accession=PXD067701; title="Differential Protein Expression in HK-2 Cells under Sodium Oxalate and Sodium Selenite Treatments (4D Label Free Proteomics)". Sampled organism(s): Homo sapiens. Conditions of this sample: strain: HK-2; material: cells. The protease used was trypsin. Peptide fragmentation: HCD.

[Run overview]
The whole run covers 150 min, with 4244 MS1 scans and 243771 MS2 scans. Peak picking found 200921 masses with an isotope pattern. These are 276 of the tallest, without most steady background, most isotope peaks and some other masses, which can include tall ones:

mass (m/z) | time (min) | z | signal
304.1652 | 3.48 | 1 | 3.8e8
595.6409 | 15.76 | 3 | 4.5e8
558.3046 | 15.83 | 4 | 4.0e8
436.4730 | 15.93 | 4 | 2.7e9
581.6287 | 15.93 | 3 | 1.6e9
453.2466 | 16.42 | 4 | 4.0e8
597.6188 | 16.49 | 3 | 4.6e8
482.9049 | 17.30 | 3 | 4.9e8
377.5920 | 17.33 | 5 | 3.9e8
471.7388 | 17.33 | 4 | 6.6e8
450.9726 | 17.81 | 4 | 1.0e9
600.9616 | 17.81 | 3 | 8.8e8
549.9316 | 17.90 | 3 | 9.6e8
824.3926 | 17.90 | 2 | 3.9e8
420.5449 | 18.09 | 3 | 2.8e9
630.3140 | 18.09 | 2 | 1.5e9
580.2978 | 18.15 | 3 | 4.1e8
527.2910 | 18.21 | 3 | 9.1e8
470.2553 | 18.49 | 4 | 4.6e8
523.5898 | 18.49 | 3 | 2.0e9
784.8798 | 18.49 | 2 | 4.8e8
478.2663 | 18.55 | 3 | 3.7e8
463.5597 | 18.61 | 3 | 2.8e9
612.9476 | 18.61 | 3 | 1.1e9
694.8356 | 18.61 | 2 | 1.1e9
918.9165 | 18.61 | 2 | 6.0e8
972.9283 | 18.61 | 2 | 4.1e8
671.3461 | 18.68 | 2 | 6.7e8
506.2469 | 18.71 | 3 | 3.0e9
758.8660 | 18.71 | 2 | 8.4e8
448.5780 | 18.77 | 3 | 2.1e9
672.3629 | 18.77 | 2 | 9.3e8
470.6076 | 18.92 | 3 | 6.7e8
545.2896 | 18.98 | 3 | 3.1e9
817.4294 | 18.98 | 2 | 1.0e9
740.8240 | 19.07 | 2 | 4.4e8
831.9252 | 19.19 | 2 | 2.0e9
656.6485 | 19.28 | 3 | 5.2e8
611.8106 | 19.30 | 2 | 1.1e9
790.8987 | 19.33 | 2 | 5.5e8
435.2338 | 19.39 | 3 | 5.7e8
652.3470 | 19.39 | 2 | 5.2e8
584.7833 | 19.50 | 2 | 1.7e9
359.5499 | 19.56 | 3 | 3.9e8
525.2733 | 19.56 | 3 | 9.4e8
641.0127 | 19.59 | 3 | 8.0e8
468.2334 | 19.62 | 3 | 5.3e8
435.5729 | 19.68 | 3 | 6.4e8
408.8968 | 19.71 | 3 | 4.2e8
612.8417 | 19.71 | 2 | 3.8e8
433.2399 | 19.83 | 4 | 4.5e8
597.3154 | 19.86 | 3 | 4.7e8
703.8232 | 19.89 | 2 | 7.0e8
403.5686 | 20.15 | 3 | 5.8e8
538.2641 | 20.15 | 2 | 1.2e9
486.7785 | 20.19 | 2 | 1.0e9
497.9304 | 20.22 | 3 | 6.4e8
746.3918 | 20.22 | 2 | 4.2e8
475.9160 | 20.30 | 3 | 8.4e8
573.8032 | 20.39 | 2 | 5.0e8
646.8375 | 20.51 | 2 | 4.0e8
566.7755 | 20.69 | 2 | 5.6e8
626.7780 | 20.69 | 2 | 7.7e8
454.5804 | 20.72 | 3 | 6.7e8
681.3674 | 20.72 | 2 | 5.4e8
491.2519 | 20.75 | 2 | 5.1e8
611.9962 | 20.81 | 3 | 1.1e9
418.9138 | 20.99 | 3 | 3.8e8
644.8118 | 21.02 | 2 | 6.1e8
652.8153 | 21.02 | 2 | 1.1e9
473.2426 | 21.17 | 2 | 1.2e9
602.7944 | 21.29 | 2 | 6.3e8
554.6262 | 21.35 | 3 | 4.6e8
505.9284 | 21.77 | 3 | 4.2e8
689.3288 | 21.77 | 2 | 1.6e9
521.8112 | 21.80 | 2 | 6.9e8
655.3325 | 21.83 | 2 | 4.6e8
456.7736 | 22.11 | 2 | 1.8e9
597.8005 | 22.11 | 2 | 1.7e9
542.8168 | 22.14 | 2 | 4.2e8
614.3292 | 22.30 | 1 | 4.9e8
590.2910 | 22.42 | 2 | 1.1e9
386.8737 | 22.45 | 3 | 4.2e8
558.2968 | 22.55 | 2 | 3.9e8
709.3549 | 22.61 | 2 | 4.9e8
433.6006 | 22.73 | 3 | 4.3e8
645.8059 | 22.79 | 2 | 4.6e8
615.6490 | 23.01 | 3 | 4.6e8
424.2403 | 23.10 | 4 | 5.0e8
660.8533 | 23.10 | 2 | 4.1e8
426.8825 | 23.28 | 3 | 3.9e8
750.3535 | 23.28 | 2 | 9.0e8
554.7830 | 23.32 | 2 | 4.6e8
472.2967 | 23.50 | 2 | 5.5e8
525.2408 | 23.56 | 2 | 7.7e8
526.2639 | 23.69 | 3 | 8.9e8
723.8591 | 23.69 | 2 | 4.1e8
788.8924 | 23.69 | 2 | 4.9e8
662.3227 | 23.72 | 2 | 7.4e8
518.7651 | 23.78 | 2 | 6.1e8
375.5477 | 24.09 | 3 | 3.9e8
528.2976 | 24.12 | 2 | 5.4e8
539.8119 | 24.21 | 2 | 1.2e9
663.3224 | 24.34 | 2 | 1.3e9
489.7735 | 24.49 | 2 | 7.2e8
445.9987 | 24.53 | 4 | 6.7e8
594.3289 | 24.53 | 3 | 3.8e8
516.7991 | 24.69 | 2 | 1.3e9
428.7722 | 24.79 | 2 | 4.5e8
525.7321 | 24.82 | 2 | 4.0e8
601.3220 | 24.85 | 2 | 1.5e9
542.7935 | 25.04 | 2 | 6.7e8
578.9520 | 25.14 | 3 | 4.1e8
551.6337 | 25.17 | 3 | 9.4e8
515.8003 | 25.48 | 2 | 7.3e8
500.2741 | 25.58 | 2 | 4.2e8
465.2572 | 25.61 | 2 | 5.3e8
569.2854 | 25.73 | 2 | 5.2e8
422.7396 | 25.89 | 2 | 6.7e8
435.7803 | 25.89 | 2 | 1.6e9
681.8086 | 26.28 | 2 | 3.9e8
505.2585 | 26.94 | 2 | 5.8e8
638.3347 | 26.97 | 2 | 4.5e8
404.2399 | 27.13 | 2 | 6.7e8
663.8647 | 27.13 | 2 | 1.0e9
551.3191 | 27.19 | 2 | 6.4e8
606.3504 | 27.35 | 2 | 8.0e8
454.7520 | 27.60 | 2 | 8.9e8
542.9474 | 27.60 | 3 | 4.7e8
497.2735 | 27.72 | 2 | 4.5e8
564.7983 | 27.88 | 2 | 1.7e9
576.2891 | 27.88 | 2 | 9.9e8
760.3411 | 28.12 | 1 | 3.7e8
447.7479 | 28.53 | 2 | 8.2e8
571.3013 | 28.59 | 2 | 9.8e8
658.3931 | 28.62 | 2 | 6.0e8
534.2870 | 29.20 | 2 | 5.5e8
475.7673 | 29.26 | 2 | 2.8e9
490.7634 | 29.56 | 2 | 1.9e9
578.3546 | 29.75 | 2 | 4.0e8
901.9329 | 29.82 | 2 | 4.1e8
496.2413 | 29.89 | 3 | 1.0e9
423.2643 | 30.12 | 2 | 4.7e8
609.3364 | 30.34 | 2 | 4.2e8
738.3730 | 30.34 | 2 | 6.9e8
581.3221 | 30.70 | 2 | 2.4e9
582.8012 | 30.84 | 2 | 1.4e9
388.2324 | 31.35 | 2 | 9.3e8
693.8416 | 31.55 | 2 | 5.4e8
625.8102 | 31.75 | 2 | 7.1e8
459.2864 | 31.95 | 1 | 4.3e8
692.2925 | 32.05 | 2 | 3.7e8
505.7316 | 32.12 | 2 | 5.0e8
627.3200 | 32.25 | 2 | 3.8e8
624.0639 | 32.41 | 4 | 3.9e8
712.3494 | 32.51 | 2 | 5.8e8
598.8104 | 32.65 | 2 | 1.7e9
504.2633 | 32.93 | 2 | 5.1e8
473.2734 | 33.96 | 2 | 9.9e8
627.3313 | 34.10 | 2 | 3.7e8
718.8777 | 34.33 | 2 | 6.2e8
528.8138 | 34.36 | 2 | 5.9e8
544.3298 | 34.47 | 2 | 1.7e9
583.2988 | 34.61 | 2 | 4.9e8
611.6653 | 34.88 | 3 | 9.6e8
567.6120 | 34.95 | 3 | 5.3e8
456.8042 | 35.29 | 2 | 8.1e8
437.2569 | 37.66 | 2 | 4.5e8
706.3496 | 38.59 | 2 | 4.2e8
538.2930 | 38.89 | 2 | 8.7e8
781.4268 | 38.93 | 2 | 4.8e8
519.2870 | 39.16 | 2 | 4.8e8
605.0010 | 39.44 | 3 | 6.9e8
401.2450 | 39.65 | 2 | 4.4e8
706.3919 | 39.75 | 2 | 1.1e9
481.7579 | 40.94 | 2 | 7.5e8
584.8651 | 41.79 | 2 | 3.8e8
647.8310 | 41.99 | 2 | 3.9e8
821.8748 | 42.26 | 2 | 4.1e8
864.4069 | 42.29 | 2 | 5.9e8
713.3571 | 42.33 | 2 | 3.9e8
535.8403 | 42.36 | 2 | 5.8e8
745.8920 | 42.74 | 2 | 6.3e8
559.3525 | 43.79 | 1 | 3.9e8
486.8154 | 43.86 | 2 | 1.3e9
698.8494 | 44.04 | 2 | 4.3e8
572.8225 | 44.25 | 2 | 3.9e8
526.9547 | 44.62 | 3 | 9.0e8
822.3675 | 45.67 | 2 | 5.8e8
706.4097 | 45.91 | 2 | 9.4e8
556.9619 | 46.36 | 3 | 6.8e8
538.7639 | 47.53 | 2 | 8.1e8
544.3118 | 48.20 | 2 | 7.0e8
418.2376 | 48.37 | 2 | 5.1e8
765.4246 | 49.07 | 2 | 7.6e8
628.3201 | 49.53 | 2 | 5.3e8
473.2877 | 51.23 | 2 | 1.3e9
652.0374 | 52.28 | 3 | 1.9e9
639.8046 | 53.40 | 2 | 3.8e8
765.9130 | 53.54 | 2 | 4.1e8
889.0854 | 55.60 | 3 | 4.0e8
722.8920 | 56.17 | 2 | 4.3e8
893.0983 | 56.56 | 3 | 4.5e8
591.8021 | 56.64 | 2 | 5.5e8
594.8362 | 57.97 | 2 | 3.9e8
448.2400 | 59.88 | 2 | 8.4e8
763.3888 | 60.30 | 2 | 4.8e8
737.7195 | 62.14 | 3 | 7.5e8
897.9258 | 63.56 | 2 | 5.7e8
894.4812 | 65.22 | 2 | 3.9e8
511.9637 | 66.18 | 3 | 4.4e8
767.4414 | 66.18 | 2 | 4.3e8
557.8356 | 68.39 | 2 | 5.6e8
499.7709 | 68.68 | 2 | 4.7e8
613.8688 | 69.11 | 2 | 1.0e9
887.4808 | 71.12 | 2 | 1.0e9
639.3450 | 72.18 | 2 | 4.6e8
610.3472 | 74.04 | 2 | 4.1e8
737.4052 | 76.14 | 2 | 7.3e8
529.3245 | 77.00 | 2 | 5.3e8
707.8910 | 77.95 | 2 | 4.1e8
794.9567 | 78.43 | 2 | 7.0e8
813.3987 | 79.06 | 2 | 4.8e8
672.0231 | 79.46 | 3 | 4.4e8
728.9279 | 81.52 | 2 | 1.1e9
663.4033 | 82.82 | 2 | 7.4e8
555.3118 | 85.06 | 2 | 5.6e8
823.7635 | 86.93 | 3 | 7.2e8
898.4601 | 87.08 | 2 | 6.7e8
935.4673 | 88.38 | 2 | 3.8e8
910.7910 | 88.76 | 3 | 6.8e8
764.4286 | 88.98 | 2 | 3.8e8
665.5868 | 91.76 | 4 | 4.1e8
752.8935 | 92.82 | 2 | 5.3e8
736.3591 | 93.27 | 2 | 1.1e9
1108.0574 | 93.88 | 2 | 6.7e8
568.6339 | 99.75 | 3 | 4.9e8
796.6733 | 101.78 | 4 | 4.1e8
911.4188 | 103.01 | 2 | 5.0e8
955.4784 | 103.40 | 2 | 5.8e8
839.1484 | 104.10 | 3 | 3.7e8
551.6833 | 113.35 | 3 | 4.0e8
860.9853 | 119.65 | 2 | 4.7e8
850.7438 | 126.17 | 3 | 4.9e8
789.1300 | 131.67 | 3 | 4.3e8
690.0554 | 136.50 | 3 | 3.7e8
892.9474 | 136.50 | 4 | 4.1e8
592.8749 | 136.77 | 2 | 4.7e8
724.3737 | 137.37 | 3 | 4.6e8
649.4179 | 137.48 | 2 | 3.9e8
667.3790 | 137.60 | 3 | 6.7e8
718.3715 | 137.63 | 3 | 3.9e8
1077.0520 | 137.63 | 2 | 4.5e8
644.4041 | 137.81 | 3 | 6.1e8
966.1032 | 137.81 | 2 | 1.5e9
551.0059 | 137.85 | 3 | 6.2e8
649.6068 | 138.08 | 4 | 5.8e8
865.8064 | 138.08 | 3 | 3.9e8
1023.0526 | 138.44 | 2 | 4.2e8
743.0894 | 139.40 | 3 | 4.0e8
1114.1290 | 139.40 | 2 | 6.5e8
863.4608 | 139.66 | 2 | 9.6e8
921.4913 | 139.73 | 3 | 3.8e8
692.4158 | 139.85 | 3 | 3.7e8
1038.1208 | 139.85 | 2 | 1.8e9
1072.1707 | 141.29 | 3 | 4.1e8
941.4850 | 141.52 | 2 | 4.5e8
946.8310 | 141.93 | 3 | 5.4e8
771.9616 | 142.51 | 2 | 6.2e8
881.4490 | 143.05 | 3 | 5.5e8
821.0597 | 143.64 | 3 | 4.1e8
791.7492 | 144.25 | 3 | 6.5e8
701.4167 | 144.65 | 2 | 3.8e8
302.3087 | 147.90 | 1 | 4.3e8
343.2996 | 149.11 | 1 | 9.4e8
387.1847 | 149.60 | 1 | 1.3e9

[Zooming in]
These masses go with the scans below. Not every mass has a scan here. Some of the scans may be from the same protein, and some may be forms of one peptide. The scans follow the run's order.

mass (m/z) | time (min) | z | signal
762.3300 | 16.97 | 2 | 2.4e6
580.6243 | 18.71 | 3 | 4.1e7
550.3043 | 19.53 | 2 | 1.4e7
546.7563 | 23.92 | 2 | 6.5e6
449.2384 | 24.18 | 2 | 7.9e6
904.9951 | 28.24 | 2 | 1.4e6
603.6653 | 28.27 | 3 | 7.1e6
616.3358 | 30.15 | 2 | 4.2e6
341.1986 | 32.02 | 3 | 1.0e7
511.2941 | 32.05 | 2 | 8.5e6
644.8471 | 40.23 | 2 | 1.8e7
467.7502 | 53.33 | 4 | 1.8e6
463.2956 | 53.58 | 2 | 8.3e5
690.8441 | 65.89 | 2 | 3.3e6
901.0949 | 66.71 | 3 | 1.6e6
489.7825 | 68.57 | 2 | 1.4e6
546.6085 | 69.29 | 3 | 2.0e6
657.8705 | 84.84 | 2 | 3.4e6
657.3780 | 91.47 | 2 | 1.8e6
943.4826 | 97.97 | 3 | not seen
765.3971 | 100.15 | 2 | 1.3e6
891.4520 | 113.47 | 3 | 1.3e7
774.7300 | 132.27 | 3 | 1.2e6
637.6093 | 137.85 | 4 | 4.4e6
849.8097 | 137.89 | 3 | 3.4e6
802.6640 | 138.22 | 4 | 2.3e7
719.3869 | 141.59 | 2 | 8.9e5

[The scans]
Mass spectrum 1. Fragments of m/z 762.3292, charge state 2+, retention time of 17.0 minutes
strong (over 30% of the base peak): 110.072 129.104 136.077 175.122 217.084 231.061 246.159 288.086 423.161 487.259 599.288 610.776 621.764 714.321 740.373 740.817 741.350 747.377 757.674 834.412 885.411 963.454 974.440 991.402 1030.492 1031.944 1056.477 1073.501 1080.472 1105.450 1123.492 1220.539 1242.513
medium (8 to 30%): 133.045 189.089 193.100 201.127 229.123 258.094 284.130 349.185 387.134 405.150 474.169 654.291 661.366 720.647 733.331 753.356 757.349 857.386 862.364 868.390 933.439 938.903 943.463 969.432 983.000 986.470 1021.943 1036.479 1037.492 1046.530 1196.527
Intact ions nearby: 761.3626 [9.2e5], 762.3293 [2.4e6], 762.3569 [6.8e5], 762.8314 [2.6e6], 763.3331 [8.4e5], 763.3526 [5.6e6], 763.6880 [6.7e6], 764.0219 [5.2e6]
Match: SESPC[+57.0215]ESPYPNEK
How sure: almost certain
Could also be: none close
Protein: THO complex subunit 2 (THOC2, Q8NI27)
Annotated peaks:
610.776	y10²⁺
136.077	imm. Y
487.259	y4
129.104	y1-H2O
217.084	b2
747.377	y6
1220.539	y10
834.412	y7
963.454	y8
1123.492	y9
654.291	y11²⁺
189.089	a2
474.169	internal ESPC[+57.0215]
133.045	imm. C(cam)

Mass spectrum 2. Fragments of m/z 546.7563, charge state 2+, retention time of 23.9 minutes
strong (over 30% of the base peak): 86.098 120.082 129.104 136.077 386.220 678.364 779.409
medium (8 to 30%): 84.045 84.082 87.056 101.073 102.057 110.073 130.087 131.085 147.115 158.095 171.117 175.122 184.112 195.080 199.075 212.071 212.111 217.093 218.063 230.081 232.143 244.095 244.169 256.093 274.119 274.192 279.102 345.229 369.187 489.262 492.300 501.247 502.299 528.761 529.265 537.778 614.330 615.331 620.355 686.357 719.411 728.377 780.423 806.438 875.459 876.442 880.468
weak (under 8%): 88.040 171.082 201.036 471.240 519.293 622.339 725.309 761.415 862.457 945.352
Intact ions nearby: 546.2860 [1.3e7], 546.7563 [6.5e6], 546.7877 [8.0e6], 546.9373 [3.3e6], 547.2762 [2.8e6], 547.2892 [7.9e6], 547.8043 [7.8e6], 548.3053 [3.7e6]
Match: GC[+57.0215]FNLDPNR
How sure: almost certain
Could also be: none close
Protein: THO complex subunit 2 (THOC2, Q8NI27)
Annotated peaks:
120.082	imm. F
86.098	imm. L/I
386.220	y3
218.063	b2
175.122	y1
875.459	y7
728.377	y6
501.247	y4
87.056	imm. N
614.330	y5
369.187	y3-NH3
158.095	y1-NH3
88.040	imm. D

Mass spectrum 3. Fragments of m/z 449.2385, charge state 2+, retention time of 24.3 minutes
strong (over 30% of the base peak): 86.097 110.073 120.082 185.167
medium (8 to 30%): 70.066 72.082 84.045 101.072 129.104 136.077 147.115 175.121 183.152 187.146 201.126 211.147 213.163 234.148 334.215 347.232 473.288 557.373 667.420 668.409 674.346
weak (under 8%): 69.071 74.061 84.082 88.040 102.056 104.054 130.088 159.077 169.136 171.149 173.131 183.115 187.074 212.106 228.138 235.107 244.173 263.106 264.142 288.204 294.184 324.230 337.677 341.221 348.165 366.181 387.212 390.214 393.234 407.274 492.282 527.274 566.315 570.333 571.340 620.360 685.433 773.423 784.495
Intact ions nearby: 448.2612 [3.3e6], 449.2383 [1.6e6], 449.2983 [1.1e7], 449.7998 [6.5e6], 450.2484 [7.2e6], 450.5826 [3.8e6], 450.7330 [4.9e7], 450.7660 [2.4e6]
Match: GGYFGQIR
How sure: about even
Could also be: none close
Protein: THO complex subunit 2 (THOC2, Q8NI27), if the peptide is right
Annotated peaks:
86.097	imm. L/I
120.082	imm. F
136.077	imm. Y
101.072	imm. Q
175.121	y1
473.288	y4
84.045	imm. Q-NH3
620.360	y5
288.204	y2

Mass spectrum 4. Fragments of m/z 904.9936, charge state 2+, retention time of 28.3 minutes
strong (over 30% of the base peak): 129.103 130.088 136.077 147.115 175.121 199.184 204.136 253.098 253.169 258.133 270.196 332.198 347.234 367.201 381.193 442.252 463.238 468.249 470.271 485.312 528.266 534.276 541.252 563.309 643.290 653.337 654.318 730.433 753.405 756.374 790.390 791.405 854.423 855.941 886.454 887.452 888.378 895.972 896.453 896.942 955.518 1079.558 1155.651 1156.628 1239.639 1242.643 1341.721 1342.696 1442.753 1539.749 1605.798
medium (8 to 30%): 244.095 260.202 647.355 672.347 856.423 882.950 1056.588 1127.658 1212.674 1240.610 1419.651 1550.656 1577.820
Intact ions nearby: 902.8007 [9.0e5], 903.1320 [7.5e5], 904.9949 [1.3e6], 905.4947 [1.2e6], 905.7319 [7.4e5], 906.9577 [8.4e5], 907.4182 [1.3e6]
Match: LRPLSYPQTVGETYGK
How sure: almost certain
Could also be: none close
Protein: Isoform B of Ras-related C3 botulinum toxin substrate 1 (RAC1, P63000-2)
Annotated peaks:
204.136	y2
129.103	y1-H2O
654.318	y6
896.453	prec-NH3²⁺
1341.721	b12
1155.651	b10
253.169	b2-NH3
895.972	prec-H2O²⁺
730.433	b6
147.115	y1
367.201	y3
468.249	y4
1079.558	y10
1539.749	y14
270.196	b2
1442.753	b13
136.077	imm. Y
854.423	y8
1605.798	b14
955.518	b8
130.088	y1-NH3
1056.588	b9
1212.674	b11
1127.658	a10

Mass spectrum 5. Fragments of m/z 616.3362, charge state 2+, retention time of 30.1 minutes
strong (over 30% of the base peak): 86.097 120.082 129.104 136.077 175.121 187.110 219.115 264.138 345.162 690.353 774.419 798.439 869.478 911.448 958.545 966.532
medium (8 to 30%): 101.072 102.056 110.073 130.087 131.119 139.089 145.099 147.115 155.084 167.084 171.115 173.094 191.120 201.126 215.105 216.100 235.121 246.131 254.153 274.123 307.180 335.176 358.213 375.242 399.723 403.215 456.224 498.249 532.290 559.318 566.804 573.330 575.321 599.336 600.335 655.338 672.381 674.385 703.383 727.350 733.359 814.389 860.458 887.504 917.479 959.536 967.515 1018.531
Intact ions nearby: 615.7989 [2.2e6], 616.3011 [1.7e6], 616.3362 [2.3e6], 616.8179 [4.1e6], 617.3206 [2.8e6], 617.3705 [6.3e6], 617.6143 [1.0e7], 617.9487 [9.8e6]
Match: LC[+57.0215]AIAQAESLR
How sure: almost certain
Could also be: none close
Protein: Small ribosomal subunit protein uS3 (RPS3, P23396)
Annotated peaks:
86.097	imm. L/I
774.419	y7
958.545	y9
175.121	y1
345.162	b3
375.242	y3
274.123	b2
887.504	y8
703.383	y6
575.321	y5
102.056	imm. E
101.072	imm. Q
246.131	a2
358.213	y3-NH3

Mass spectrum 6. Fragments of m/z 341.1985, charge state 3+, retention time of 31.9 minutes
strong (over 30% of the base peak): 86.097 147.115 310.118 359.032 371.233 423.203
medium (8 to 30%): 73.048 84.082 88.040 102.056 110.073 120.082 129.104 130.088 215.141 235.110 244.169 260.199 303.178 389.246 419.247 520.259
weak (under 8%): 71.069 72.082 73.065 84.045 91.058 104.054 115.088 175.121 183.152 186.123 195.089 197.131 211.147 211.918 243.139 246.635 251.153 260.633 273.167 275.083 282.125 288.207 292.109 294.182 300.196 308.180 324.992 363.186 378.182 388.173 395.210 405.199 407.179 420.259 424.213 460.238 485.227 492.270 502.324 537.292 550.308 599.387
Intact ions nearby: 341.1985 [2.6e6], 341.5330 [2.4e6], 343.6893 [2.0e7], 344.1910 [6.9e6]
Match: DGHLPIEIK
How sure: almost certain
Could also be: none close
Protein: Nicotinamide phosphoribosyltransferase (NAMPT, P43490)
Annotated peaks:
86.097	imm. L/I
371.233	y3-H2O
147.115	y1
423.203	b4
310.118	b3
129.104	y1-H2O
260.199	y2
130.088	y1-NH3
520.259	b5
84.082	imm. K-NH3
389.246	y3
88.040	a1
215.141	internal IE-CO
110.073	imm. H
102.056	imm. E
599.387	y5
260.633	b5²⁺
502.324	y4
195.089	internal GH
395.210	a4
243.139	internal IE
84.045	imm. E-H2O
292.109	b3-H2O
300.196	y5²⁺
183.152	internal LP-CO
186.123	y3-H2O²⁺
282.125	a3
211.147	internal LP
405.199	b4-H2O
251.153	internal HL

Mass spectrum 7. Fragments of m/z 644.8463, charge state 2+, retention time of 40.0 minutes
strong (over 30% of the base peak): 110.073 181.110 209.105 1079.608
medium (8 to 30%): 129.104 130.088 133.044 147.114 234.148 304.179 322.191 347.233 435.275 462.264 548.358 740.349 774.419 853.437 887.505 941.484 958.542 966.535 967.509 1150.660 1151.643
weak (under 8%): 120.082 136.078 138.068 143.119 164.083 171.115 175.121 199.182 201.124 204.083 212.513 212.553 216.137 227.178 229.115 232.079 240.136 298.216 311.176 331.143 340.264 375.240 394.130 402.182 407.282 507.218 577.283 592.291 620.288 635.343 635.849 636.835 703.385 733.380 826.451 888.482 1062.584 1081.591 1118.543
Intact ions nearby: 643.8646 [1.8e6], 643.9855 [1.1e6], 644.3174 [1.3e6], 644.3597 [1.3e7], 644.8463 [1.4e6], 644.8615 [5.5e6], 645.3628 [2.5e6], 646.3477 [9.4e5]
Against scan 5, this peptide measures about 57.02 Da heavier. Shared peaks include that scan's y1, y3, y6, y7, y8 and y9. Shifted by that mass: scan 5's b2 to 331.143 (b3 here), b3 to 402.182 (b4 here).
Match: GLC[+57.0215]AIAQAESLR
How sure: highly likely
Could also be: none close
Protein: Small ribosomal subunit protein uS3 (RPS3, P23396)
Annotated peaks:
774.419	y7
133.044	imm. C(cam)
887.505	y8
958.542	y9
143.119	a2
703.385	y6
331.143	b3
402.182	b4
175.121	y1
171.115	b2
375.240	y3
Probable co-eluting peptide: HALIIYDDLSK, 2+, precursor 644.36. Ions: y1 147.114, b2 209.105, y2 234.148, b3 322.191, y3 347.233, b4 435.275, y4 462.264, b5 548.358, y6 740.349, b7 826.451, y7 853.437, b8 941.484, y9 1079.608

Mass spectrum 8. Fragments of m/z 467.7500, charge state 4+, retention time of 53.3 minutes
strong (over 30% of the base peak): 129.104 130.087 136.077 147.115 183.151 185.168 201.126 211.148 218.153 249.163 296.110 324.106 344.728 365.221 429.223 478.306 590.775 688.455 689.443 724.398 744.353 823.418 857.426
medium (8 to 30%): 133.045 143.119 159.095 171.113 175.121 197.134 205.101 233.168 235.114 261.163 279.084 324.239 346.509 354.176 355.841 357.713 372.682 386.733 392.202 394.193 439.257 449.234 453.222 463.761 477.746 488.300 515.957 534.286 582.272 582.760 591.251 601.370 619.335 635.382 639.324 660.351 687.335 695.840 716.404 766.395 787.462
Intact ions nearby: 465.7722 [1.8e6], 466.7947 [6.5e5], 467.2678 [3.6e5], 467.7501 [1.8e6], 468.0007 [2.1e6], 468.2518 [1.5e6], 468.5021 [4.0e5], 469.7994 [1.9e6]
Match: C[+57.0215]YLGPHLSHDPILFAK
How sure: almost certain
Could also be: none close
Protein: THO complex subunit 2 (THOC2, Q8NI27)
Annotated peaks:
129.104	y1-H2O
296.110	a2
136.077	imm. Y
147.115	y1
478.306	y4
688.455	y6
365.221	y3
344.728	y6²⁺
130.087	y1-NH3
218.153	y2
590.775	b10²⁺
201.126	y2-NH3
324.106	b2
133.045	a1
695.840	b12²⁺
355.841	b9³⁺
716.404	y13²⁺

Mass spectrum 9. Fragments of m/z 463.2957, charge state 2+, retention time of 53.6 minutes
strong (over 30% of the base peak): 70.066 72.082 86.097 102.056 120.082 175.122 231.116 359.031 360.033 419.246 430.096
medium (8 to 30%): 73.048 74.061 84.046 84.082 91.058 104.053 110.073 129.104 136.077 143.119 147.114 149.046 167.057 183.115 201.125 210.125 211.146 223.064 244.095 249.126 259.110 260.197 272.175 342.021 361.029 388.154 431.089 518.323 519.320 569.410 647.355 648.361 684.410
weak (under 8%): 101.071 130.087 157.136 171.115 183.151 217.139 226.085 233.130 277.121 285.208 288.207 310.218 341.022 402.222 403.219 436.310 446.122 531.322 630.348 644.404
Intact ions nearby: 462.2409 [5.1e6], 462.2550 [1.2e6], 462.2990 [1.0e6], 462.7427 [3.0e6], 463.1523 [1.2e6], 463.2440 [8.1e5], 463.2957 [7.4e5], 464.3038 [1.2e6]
Match: ENLPLVLK
How sure: highly likely
Could also be: none close
Protein: ATP-binding cassette sub-family C member 5 (ABCC5, O15440)
Annotated peaks:
86.097	imm. L/I
72.082	imm. V
102.056	a1
70.066	imm. P
129.104	y1-H2O
147.114	y1
569.410	y5
84.082	imm. K-NH3
84.046	imm. E-H2O
244.095	b2
260.197	y2
130.087	y1-NH3
310.218	internal PLV
285.208	y5²⁺
226.085	b2-H2O

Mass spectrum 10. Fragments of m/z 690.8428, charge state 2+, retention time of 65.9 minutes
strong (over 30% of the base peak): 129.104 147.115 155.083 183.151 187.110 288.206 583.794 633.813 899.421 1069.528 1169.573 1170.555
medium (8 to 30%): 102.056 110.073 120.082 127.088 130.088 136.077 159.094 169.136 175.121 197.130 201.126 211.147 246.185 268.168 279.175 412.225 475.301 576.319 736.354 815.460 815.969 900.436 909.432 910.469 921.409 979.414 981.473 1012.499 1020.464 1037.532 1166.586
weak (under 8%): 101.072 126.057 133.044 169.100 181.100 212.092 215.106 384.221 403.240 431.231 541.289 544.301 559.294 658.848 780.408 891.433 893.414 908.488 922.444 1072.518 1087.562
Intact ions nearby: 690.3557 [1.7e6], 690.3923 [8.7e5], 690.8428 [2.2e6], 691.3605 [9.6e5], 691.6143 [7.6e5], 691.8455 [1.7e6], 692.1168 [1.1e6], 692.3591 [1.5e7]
Match: DVPGLYC[+57.0215]SGWVK
How sure: almost certain
Could also be: none close
Protein: NADPH:adrenodoxin oxidoreductase, mitochondrial (FDXR, P22570)
Annotated peaks:
583.794	y10²⁺
187.110	a2
899.421	y7
1069.528	y9
129.104	y1-H2O
147.115	y1
136.077	imm. Y
268.168	internal PGL
1166.586	y10
736.354	y6
130.088	y1-NH3
1012.499	y8
576.319	y5
159.094	imm. W
246.185	y2
431.231	internal PGLY
215.106	b2
133.044	imm. C(cam)
559.294	y5-NH3

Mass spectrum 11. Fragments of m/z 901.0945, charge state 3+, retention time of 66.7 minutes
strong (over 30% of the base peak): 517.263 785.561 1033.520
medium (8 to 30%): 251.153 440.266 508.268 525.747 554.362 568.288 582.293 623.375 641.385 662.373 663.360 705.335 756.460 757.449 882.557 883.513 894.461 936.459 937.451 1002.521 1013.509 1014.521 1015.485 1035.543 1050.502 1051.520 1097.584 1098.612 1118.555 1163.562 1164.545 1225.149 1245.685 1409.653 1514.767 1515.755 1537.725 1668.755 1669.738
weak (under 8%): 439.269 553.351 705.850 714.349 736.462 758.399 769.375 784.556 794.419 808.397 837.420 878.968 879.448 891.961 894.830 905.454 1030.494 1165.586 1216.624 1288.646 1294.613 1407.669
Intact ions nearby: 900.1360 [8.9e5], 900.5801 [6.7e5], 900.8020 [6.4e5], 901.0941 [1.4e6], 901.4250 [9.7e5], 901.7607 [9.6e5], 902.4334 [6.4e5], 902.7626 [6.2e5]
Match: IGDWQHAQNIMDQMPPYYAASHK
How sure: highly likely
Could also be: none close
Protein: THO complex subunit 2 (THOC2, Q8NI27)
Annotated peaks:
1033.520	y9
517.263	y9²⁺
936.459	y8
1050.502	b9
1164.545	y10
1163.562	b10
525.747	b9²⁺
1015.485	y9-H2O
582.293	b10²⁺
1668.755	b14
1537.725	b13
508.268	y9-H2O²⁺
1409.653	b12
705.335	b12²⁺
808.397	b7
1407.669	y12
1294.613	b11

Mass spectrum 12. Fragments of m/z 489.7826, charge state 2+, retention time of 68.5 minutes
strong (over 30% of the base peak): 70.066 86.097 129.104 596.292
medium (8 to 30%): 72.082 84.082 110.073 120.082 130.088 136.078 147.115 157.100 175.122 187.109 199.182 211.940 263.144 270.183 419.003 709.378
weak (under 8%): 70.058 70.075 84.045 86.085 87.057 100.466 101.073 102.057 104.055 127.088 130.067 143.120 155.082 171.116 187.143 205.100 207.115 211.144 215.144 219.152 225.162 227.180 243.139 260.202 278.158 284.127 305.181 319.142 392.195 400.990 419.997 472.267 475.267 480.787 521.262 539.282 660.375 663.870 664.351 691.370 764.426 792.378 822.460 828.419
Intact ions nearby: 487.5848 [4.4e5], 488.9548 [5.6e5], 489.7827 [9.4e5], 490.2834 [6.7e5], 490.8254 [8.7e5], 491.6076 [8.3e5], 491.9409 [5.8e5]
Match: GVLLGFNMK
How sure: almost certain
Could also be: none close
Protein: Activity-dependent neuroprotector homeobox protein (ADNP, Q9H2P0)
Annotated peaks:
86.097	imm. L/I
129.104	a2
596.292	y5
120.082	imm. F
72.082	imm. V
147.115	y1
199.182	internal LL-CO
709.378	y6
157.100	b2
84.082	imm. K-NH3
270.183	b3
130.088	y1-NH3
227.180	internal LL
822.460	y7
521.262	y4-H2O
278.158	y2
392.195	y3
87.057	imm. N
143.120	internal LG-CO
171.116	internal LG
319.142	internal GFN
205.100	internal GF
104.055	imm. M

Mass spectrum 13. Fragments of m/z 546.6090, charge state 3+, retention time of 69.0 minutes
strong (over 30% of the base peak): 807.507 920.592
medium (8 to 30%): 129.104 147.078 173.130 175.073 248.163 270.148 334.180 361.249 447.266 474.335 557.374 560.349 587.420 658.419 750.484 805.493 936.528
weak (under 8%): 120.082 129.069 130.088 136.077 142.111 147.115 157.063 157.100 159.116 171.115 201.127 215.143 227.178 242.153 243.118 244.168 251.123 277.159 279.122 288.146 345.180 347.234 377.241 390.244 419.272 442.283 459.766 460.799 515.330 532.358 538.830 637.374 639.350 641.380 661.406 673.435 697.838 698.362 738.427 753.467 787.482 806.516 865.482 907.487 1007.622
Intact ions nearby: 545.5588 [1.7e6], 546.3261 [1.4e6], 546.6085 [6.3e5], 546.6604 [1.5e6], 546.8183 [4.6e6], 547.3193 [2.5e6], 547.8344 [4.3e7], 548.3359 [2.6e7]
Match: no peptide assigned

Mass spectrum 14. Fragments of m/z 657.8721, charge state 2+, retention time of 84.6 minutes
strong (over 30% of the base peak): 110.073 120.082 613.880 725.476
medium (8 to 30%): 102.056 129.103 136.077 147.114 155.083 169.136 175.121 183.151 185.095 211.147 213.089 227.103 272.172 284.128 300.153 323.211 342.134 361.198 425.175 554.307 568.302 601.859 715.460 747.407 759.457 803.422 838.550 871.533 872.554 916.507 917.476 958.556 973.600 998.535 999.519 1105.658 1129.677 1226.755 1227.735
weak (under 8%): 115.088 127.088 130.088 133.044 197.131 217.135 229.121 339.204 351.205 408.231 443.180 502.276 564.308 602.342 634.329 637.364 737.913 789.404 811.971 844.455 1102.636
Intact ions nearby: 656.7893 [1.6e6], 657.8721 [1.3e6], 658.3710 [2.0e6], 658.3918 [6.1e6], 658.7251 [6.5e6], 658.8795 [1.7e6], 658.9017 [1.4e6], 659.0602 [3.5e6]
Match: DPETLESLGLIK
How sure: more likely than not
Could also be: none close
Protein: THO complex subunit 2 (THOC2, Q8NI27), if the peptide is right
Annotated peaks:
185.095	a2
973.600	y9
872.554	y8
213.089	b2
147.114	y1
759.457	y7
129.103	y1-H2O
102.056	imm. E
425.175	b4-H2O
342.134	b3
1102.636	y10
130.088	y1-NH3
443.180	b4

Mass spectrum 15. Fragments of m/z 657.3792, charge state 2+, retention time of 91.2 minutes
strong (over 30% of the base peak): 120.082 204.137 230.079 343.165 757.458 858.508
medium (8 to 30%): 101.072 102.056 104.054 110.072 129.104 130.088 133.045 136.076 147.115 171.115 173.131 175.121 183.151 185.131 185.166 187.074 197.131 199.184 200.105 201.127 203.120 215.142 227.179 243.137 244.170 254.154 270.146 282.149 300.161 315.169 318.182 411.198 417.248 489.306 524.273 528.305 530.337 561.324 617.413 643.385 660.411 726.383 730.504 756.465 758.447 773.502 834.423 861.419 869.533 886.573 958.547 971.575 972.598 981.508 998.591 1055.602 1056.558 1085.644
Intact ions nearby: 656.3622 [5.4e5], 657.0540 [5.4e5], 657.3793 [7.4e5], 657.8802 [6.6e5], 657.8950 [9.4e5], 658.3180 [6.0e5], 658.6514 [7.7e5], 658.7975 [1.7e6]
Match: DNLITPVVDSLK
How sure: almost certain
Could also be: none close
Protein: THO complex subunit 2 (THOC2, Q8NI27)
Annotated peaks:
230.079	b2
858.508	y8
343.165	b3
757.458	y7
971.575	y9
129.104	y1-H2O
147.115	y1
660.411	y6
130.088	y1-NH3
315.169	a3
561.324	y5
643.385	y6-NH3

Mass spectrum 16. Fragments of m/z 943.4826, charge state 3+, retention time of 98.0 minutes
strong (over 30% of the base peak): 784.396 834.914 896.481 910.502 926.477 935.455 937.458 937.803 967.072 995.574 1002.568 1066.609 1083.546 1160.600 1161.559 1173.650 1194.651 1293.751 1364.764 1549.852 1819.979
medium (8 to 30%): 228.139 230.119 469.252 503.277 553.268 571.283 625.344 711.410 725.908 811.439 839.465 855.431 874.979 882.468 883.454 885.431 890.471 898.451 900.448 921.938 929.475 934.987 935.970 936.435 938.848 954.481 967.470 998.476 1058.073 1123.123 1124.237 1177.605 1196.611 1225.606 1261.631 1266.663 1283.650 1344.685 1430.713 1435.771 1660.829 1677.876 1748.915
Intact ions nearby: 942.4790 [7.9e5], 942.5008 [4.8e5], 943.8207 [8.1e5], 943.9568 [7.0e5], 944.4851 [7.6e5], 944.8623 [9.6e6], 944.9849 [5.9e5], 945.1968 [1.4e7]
Match: RVPSIDVLC[+57.0215]NEFHTPHDAAFFLSR
How sure: more likely than not
Could also be: none close
Protein: THO complex subunit 2 (THOC2, Q8NI27), if the peptide is right
Annotated peaks:
1160.600	y10
937.803	prec-NH3³⁺
937.458	prec-H2O³⁺
784.396	b13²⁺
834.914	b14²⁺
926.477	y8
811.439	y7
1430.713	b12
883.454	b15²⁺
1261.631	y11
1283.650	b11

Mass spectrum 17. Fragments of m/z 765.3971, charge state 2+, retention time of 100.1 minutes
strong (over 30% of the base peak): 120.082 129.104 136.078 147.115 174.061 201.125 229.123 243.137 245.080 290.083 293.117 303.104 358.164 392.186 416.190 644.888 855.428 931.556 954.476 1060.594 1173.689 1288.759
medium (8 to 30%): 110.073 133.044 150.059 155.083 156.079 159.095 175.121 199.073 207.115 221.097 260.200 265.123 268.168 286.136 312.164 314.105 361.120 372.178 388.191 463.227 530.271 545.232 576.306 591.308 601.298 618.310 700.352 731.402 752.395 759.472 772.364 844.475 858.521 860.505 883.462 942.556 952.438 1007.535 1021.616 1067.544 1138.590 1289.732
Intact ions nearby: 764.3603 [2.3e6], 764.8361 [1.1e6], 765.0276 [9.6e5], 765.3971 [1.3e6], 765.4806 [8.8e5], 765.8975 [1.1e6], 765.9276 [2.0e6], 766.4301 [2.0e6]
Match: DLYALAMGYSGQLK
How sure: almost certain
Could also be: none close
Protein: THO complex subunit 2 (THOC2, Q8NI27)
Annotated peaks:
129.104	y1-H2O
136.078	imm. Y
392.186	b3
954.476	y9
147.115	y1
229.123	b2
201.125	a2
752.395	y7
1138.590	y11
260.200	y2
463.227	b4
1067.544	y10
576.306	b5

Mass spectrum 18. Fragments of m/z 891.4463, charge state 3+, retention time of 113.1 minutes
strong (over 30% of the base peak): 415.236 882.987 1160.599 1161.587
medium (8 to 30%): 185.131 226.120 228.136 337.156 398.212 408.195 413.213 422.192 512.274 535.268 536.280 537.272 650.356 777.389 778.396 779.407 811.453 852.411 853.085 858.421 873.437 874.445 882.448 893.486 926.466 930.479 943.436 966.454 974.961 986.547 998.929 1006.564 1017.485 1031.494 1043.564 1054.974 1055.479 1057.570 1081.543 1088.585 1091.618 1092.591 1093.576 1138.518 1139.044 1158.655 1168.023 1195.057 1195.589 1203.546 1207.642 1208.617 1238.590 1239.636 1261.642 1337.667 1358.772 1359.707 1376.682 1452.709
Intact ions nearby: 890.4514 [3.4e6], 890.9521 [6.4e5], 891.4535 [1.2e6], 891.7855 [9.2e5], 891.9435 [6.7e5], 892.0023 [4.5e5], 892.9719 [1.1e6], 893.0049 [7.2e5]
Match: VPSIDVLC[+57.0215]NEFHTPHDAAFFLSR
How sure: highly likely
Could also be: none close
Protein: THO complex subunit 2 (THOC2, Q8NI27)
Annotated peaks:
1160.599	y10
1138.518	y19²⁺
858.421	y22³⁺
974.961	y16²⁺
1031.494	y17²⁺
1261.642	y11
1238.590	y21²⁺
926.466	y8
811.453	y7
512.274	b5
1195.057	y20²⁺

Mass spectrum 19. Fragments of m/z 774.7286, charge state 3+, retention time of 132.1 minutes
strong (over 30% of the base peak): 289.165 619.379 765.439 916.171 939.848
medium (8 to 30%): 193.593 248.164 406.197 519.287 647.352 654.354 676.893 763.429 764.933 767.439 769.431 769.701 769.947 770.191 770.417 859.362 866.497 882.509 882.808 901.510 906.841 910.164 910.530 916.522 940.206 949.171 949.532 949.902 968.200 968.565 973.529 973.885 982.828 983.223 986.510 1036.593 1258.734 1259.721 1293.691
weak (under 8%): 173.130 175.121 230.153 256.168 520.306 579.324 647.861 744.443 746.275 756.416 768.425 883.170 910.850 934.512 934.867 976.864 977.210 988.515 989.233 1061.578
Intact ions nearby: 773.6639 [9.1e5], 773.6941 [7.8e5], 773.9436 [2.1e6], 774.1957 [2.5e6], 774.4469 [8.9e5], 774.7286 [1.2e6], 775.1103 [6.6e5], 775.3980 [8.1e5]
Match: AVPTGDMEDLPC[+57.0215]GLVLSSIGYK
How sure: about even
Could also be: none close
Protein: NADPH:adrenodoxin oxidoreductase, mitochondrial (FDXR, P22570), if the peptide is right
Annotated peaks:
767.439	y7
866.497	y8
1293.691	y12
647.352	y12²⁺
654.354	y6
1036.593	y10

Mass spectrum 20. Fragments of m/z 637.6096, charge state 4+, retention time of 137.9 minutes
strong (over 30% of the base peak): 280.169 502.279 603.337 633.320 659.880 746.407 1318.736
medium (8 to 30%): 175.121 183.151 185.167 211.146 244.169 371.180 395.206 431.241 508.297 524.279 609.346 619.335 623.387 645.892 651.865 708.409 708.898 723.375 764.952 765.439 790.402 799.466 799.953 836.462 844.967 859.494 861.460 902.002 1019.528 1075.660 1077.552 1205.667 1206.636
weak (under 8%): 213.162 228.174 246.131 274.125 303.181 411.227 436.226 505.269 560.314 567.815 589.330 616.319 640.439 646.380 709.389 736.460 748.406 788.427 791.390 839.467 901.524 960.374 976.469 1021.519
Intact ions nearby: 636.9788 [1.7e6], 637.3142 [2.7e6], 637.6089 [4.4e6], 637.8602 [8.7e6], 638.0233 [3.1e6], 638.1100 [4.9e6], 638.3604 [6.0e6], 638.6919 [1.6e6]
Match: LKDALLDHDLALPLC[+57.0215]LLMAQQR
How sure: almost certain
Could also be: none close
Protein: THO complex subunit 2 (THOC2, Q8NI27)
Annotated peaks:
633.320	y5
659.880	b12²⁺
502.279	y4
746.407	y6
603.337	b11²⁺
708.409	b13²⁺
859.494	y7
844.967	b15²⁺
764.952	b14²⁺
431.241	y3
1205.667	b11
183.151	internal LP-CO
371.180	internal PLC[+57.0215]
1019.528	y8
211.146	internal LP
175.121	y1
246.131	internal LC[+57.0215]-CO
411.227	b4-NH3
303.181	y2
567.815	b10²⁺
274.125	internal LC[+57.0215]
Probable co-eluting peptide: VLPLEALVTDAGEVTEAGK, 3+, precursor 638.02. Ions: b2 213.162, y5 505.269, b6 623.387, y8 790.402, y10 976.469

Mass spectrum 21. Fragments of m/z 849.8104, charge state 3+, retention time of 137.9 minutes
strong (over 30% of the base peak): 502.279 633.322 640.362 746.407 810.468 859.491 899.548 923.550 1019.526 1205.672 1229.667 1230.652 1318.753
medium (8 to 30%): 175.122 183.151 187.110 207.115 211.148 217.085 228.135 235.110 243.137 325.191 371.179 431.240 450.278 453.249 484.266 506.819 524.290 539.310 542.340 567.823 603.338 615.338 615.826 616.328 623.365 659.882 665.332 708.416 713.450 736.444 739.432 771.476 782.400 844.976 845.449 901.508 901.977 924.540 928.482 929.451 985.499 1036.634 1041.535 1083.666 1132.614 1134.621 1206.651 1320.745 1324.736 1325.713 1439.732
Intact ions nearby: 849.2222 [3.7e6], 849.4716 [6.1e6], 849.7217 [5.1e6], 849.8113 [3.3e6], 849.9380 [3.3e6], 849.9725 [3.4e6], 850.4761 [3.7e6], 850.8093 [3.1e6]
Same neutral mass as scan 20, at another charge and at about the same time. The peaks in common include that scan's b15²⁺, y1, y3, y4, y5, y6, y7 and y8.
Match: LKDALLDHDLALPLC[+57.0215]LLMAQQR
How sure: almost certain
Could also be: none close
Protein: THO complex subunit 2 (THOC2, Q8NI27)
Annotated peaks:
1229.667	y10
1318.753	b12
1019.526	y8
633.322	y5
746.407	y6
859.491	y7
1205.672	b11
502.279	y4
615.338	y10²⁺
603.338	b11²⁺
183.151	internal LP-CO
1132.614	y9
371.179	internal PLC[+57.0215]
659.882	b12²⁺
211.148	internal LP
901.508	b16²⁺
708.416	b13²⁺
175.122	y1
1134.621	b10
431.240	y3
844.976	b15²⁺
1325.713	y11-NH3
484.266	y4-H2O
567.823	b10²⁺
Probable co-eluting peptide: SVFKPIVQIAVIENSESLDC[+57.0215]QLLAVTHAGVR, 4+, precursor 849.22. Ions: b2 187.110, y5 539.310, y6 640.362, y7 739.432, y8 810.468, b8 899.548, y9 923.550, y10 1036.634, b10 1083.666, y12 1324.736

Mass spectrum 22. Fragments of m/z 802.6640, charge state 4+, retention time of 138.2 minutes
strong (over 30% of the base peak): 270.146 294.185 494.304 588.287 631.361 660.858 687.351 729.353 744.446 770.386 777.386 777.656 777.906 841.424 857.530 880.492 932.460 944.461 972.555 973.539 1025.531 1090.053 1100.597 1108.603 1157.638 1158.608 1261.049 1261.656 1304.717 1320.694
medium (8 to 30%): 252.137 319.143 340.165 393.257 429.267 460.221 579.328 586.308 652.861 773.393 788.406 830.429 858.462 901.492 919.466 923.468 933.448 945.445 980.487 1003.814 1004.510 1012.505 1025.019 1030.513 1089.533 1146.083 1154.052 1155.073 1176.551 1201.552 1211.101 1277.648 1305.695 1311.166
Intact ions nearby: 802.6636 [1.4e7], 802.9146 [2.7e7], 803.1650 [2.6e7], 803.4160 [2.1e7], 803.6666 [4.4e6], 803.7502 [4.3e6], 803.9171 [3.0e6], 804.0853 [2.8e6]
Match: TPAGNFVTLEEGKGDLEEYGQDLLHTVFK
How sure: almost certain
Could also be: none close
Protein: Nicotinamide phosphoribosyltransferase (NAMPT, P43490)
Annotated peaks:
1157.638	y10
972.555	y8
631.361	y5
294.185	y2
744.446	y6
494.304	y4
944.461	b18²⁺
857.530	y7
687.351	b7
270.146	b3
588.287	b6
1100.597	y9
660.858	y11²⁺
1320.694	y11
932.460	y16²⁺
770.386	b8-H2O
1089.533	y19²⁺
579.328	y10²⁺
901.492	b9
393.257	y3
788.406	b8
319.143	internal GNF
1154.052	y20²⁺
1025.019	y18²⁺
1012.505	b10-H2O
1030.513	b10
923.468	y16-H2O²⁺
1003.814	y27³⁺
252.137	b3-H2O
429.267	y7²⁺
340.165	internal PAGN

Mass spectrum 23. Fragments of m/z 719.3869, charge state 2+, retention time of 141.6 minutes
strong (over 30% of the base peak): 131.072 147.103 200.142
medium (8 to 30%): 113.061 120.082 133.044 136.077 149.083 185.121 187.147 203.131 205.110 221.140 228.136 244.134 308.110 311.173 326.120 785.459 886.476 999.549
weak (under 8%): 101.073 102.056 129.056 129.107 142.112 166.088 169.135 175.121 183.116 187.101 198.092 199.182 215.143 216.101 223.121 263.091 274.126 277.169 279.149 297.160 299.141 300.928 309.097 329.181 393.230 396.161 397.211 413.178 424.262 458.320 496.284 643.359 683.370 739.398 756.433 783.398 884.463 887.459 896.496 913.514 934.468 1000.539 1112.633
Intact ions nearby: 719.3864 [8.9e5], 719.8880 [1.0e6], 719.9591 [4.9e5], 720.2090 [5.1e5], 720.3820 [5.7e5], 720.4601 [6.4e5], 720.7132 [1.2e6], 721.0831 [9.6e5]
Match: DKPIADVFLIC[+57.0215]F
How sure: more likely than not
Could also be: none close
Protein: Isoform B of Ras-related C3 botulinum toxin substrate 1 (RAC1, P63000-2), if the peptide is right
Annotated peaks:
326.120	y2
120.082	imm. F
133.044	imm. C(cam)
999.549	b9
244.134	b2
886.476	b8
308.110	y2-H2O
1112.633	b10
166.088	y1
739.398	b7

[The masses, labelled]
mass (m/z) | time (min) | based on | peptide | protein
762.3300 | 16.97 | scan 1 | SESPC[+57.0215]ESPYPNEK | THOC2
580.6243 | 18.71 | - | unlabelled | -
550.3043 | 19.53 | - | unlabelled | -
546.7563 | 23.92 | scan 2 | GC[+57.0215]FNLDPNR | THOC2
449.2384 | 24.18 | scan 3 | GGYFGQIR (only a guess) | THOC2, if the peptide is right
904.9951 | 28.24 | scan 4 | LRPLSYPQTVGETYGK | RAC1
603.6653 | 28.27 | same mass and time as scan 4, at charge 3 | LRPLSYPQTVGETYGK | RAC1
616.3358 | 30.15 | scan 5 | LC[+57.0215]AIAQAESLR | RPS3
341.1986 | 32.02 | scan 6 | DGHLPIEIK | NAMPT
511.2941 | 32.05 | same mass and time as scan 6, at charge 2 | DGHLPIEIK | NAMPT
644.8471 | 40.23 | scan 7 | GLC[+57.0215]AIAQAESLR | RPS3
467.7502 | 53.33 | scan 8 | C[+57.0215]YLGPHLSHDPILFAK | THOC2
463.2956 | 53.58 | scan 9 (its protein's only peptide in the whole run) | ENLPLVLK | ABCC5 (rests on one peptide)
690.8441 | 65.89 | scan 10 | DVPGLYC[+57.0215]SGWVK | FDXR
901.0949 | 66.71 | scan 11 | IGDWQHAQNIMDQMPPYYAASHK | THOC2
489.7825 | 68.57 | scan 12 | GVLLGFNMK | ADNP
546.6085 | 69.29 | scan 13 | unlabelled | -
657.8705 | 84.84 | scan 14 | DPETLESLGLIK (uncertain) | THOC2, if the peptide is right
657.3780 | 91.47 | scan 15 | DNLITPVVDSLK | THOC2
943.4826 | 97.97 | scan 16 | RVPSIDVLC[+57.0215]NEFHTPHDAAFFLSR (uncertain) | THOC2, if the peptide is right
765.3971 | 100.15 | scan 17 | DLYALAMGYSGQLK | THOC2
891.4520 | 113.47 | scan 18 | VPSIDVLC[+57.0215]NEFHTPHDAAFFLSR | THOC2
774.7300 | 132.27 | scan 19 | AVPTGDMEDLPC[+57.0215]GLVLSSIGYK (uncertain) | FDXR, if the peptide is right
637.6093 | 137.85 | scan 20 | LKDALLDHDLALPLC[+57.0215]LLMAQQR | THOC2
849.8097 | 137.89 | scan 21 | LKDALLDHDLALPLC[+57.0215]LLMAQQR | THOC2
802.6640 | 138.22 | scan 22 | TPAGNFVTLEEGKGDLEEYGQDLLHTVFK | NAMPT
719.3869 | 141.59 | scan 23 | DKPIADVFLIC[+57.0215]F (uncertain) | RAC1, if the peptide is right

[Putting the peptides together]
- Scans 1, 2, 8, 11, 15, 17, 18, 20 and 21: 8 peptides of THO complex subunit 2 (THOC2, Q8NI27). These scans cover residues 201-209, 355-377, 436-451, 591-602, 729-750, 797-819, 1161-1174 and 1514-1526 of its 1593 residues. Scans 3, 14 and 16 may belong here too.
- Scans 5 and 7: 2 peptides of Small ribosomal subunit protein uS3 (RPS3, P23396). These scans cover residues 95-106 of its 243 residues.
- Scans 6 and 22: 2 peptides of Nicotinamide phosphoribosyltransferase (NAMPT, P43490). These scans cover residues 109-117 and 435-463 of its 491 residues.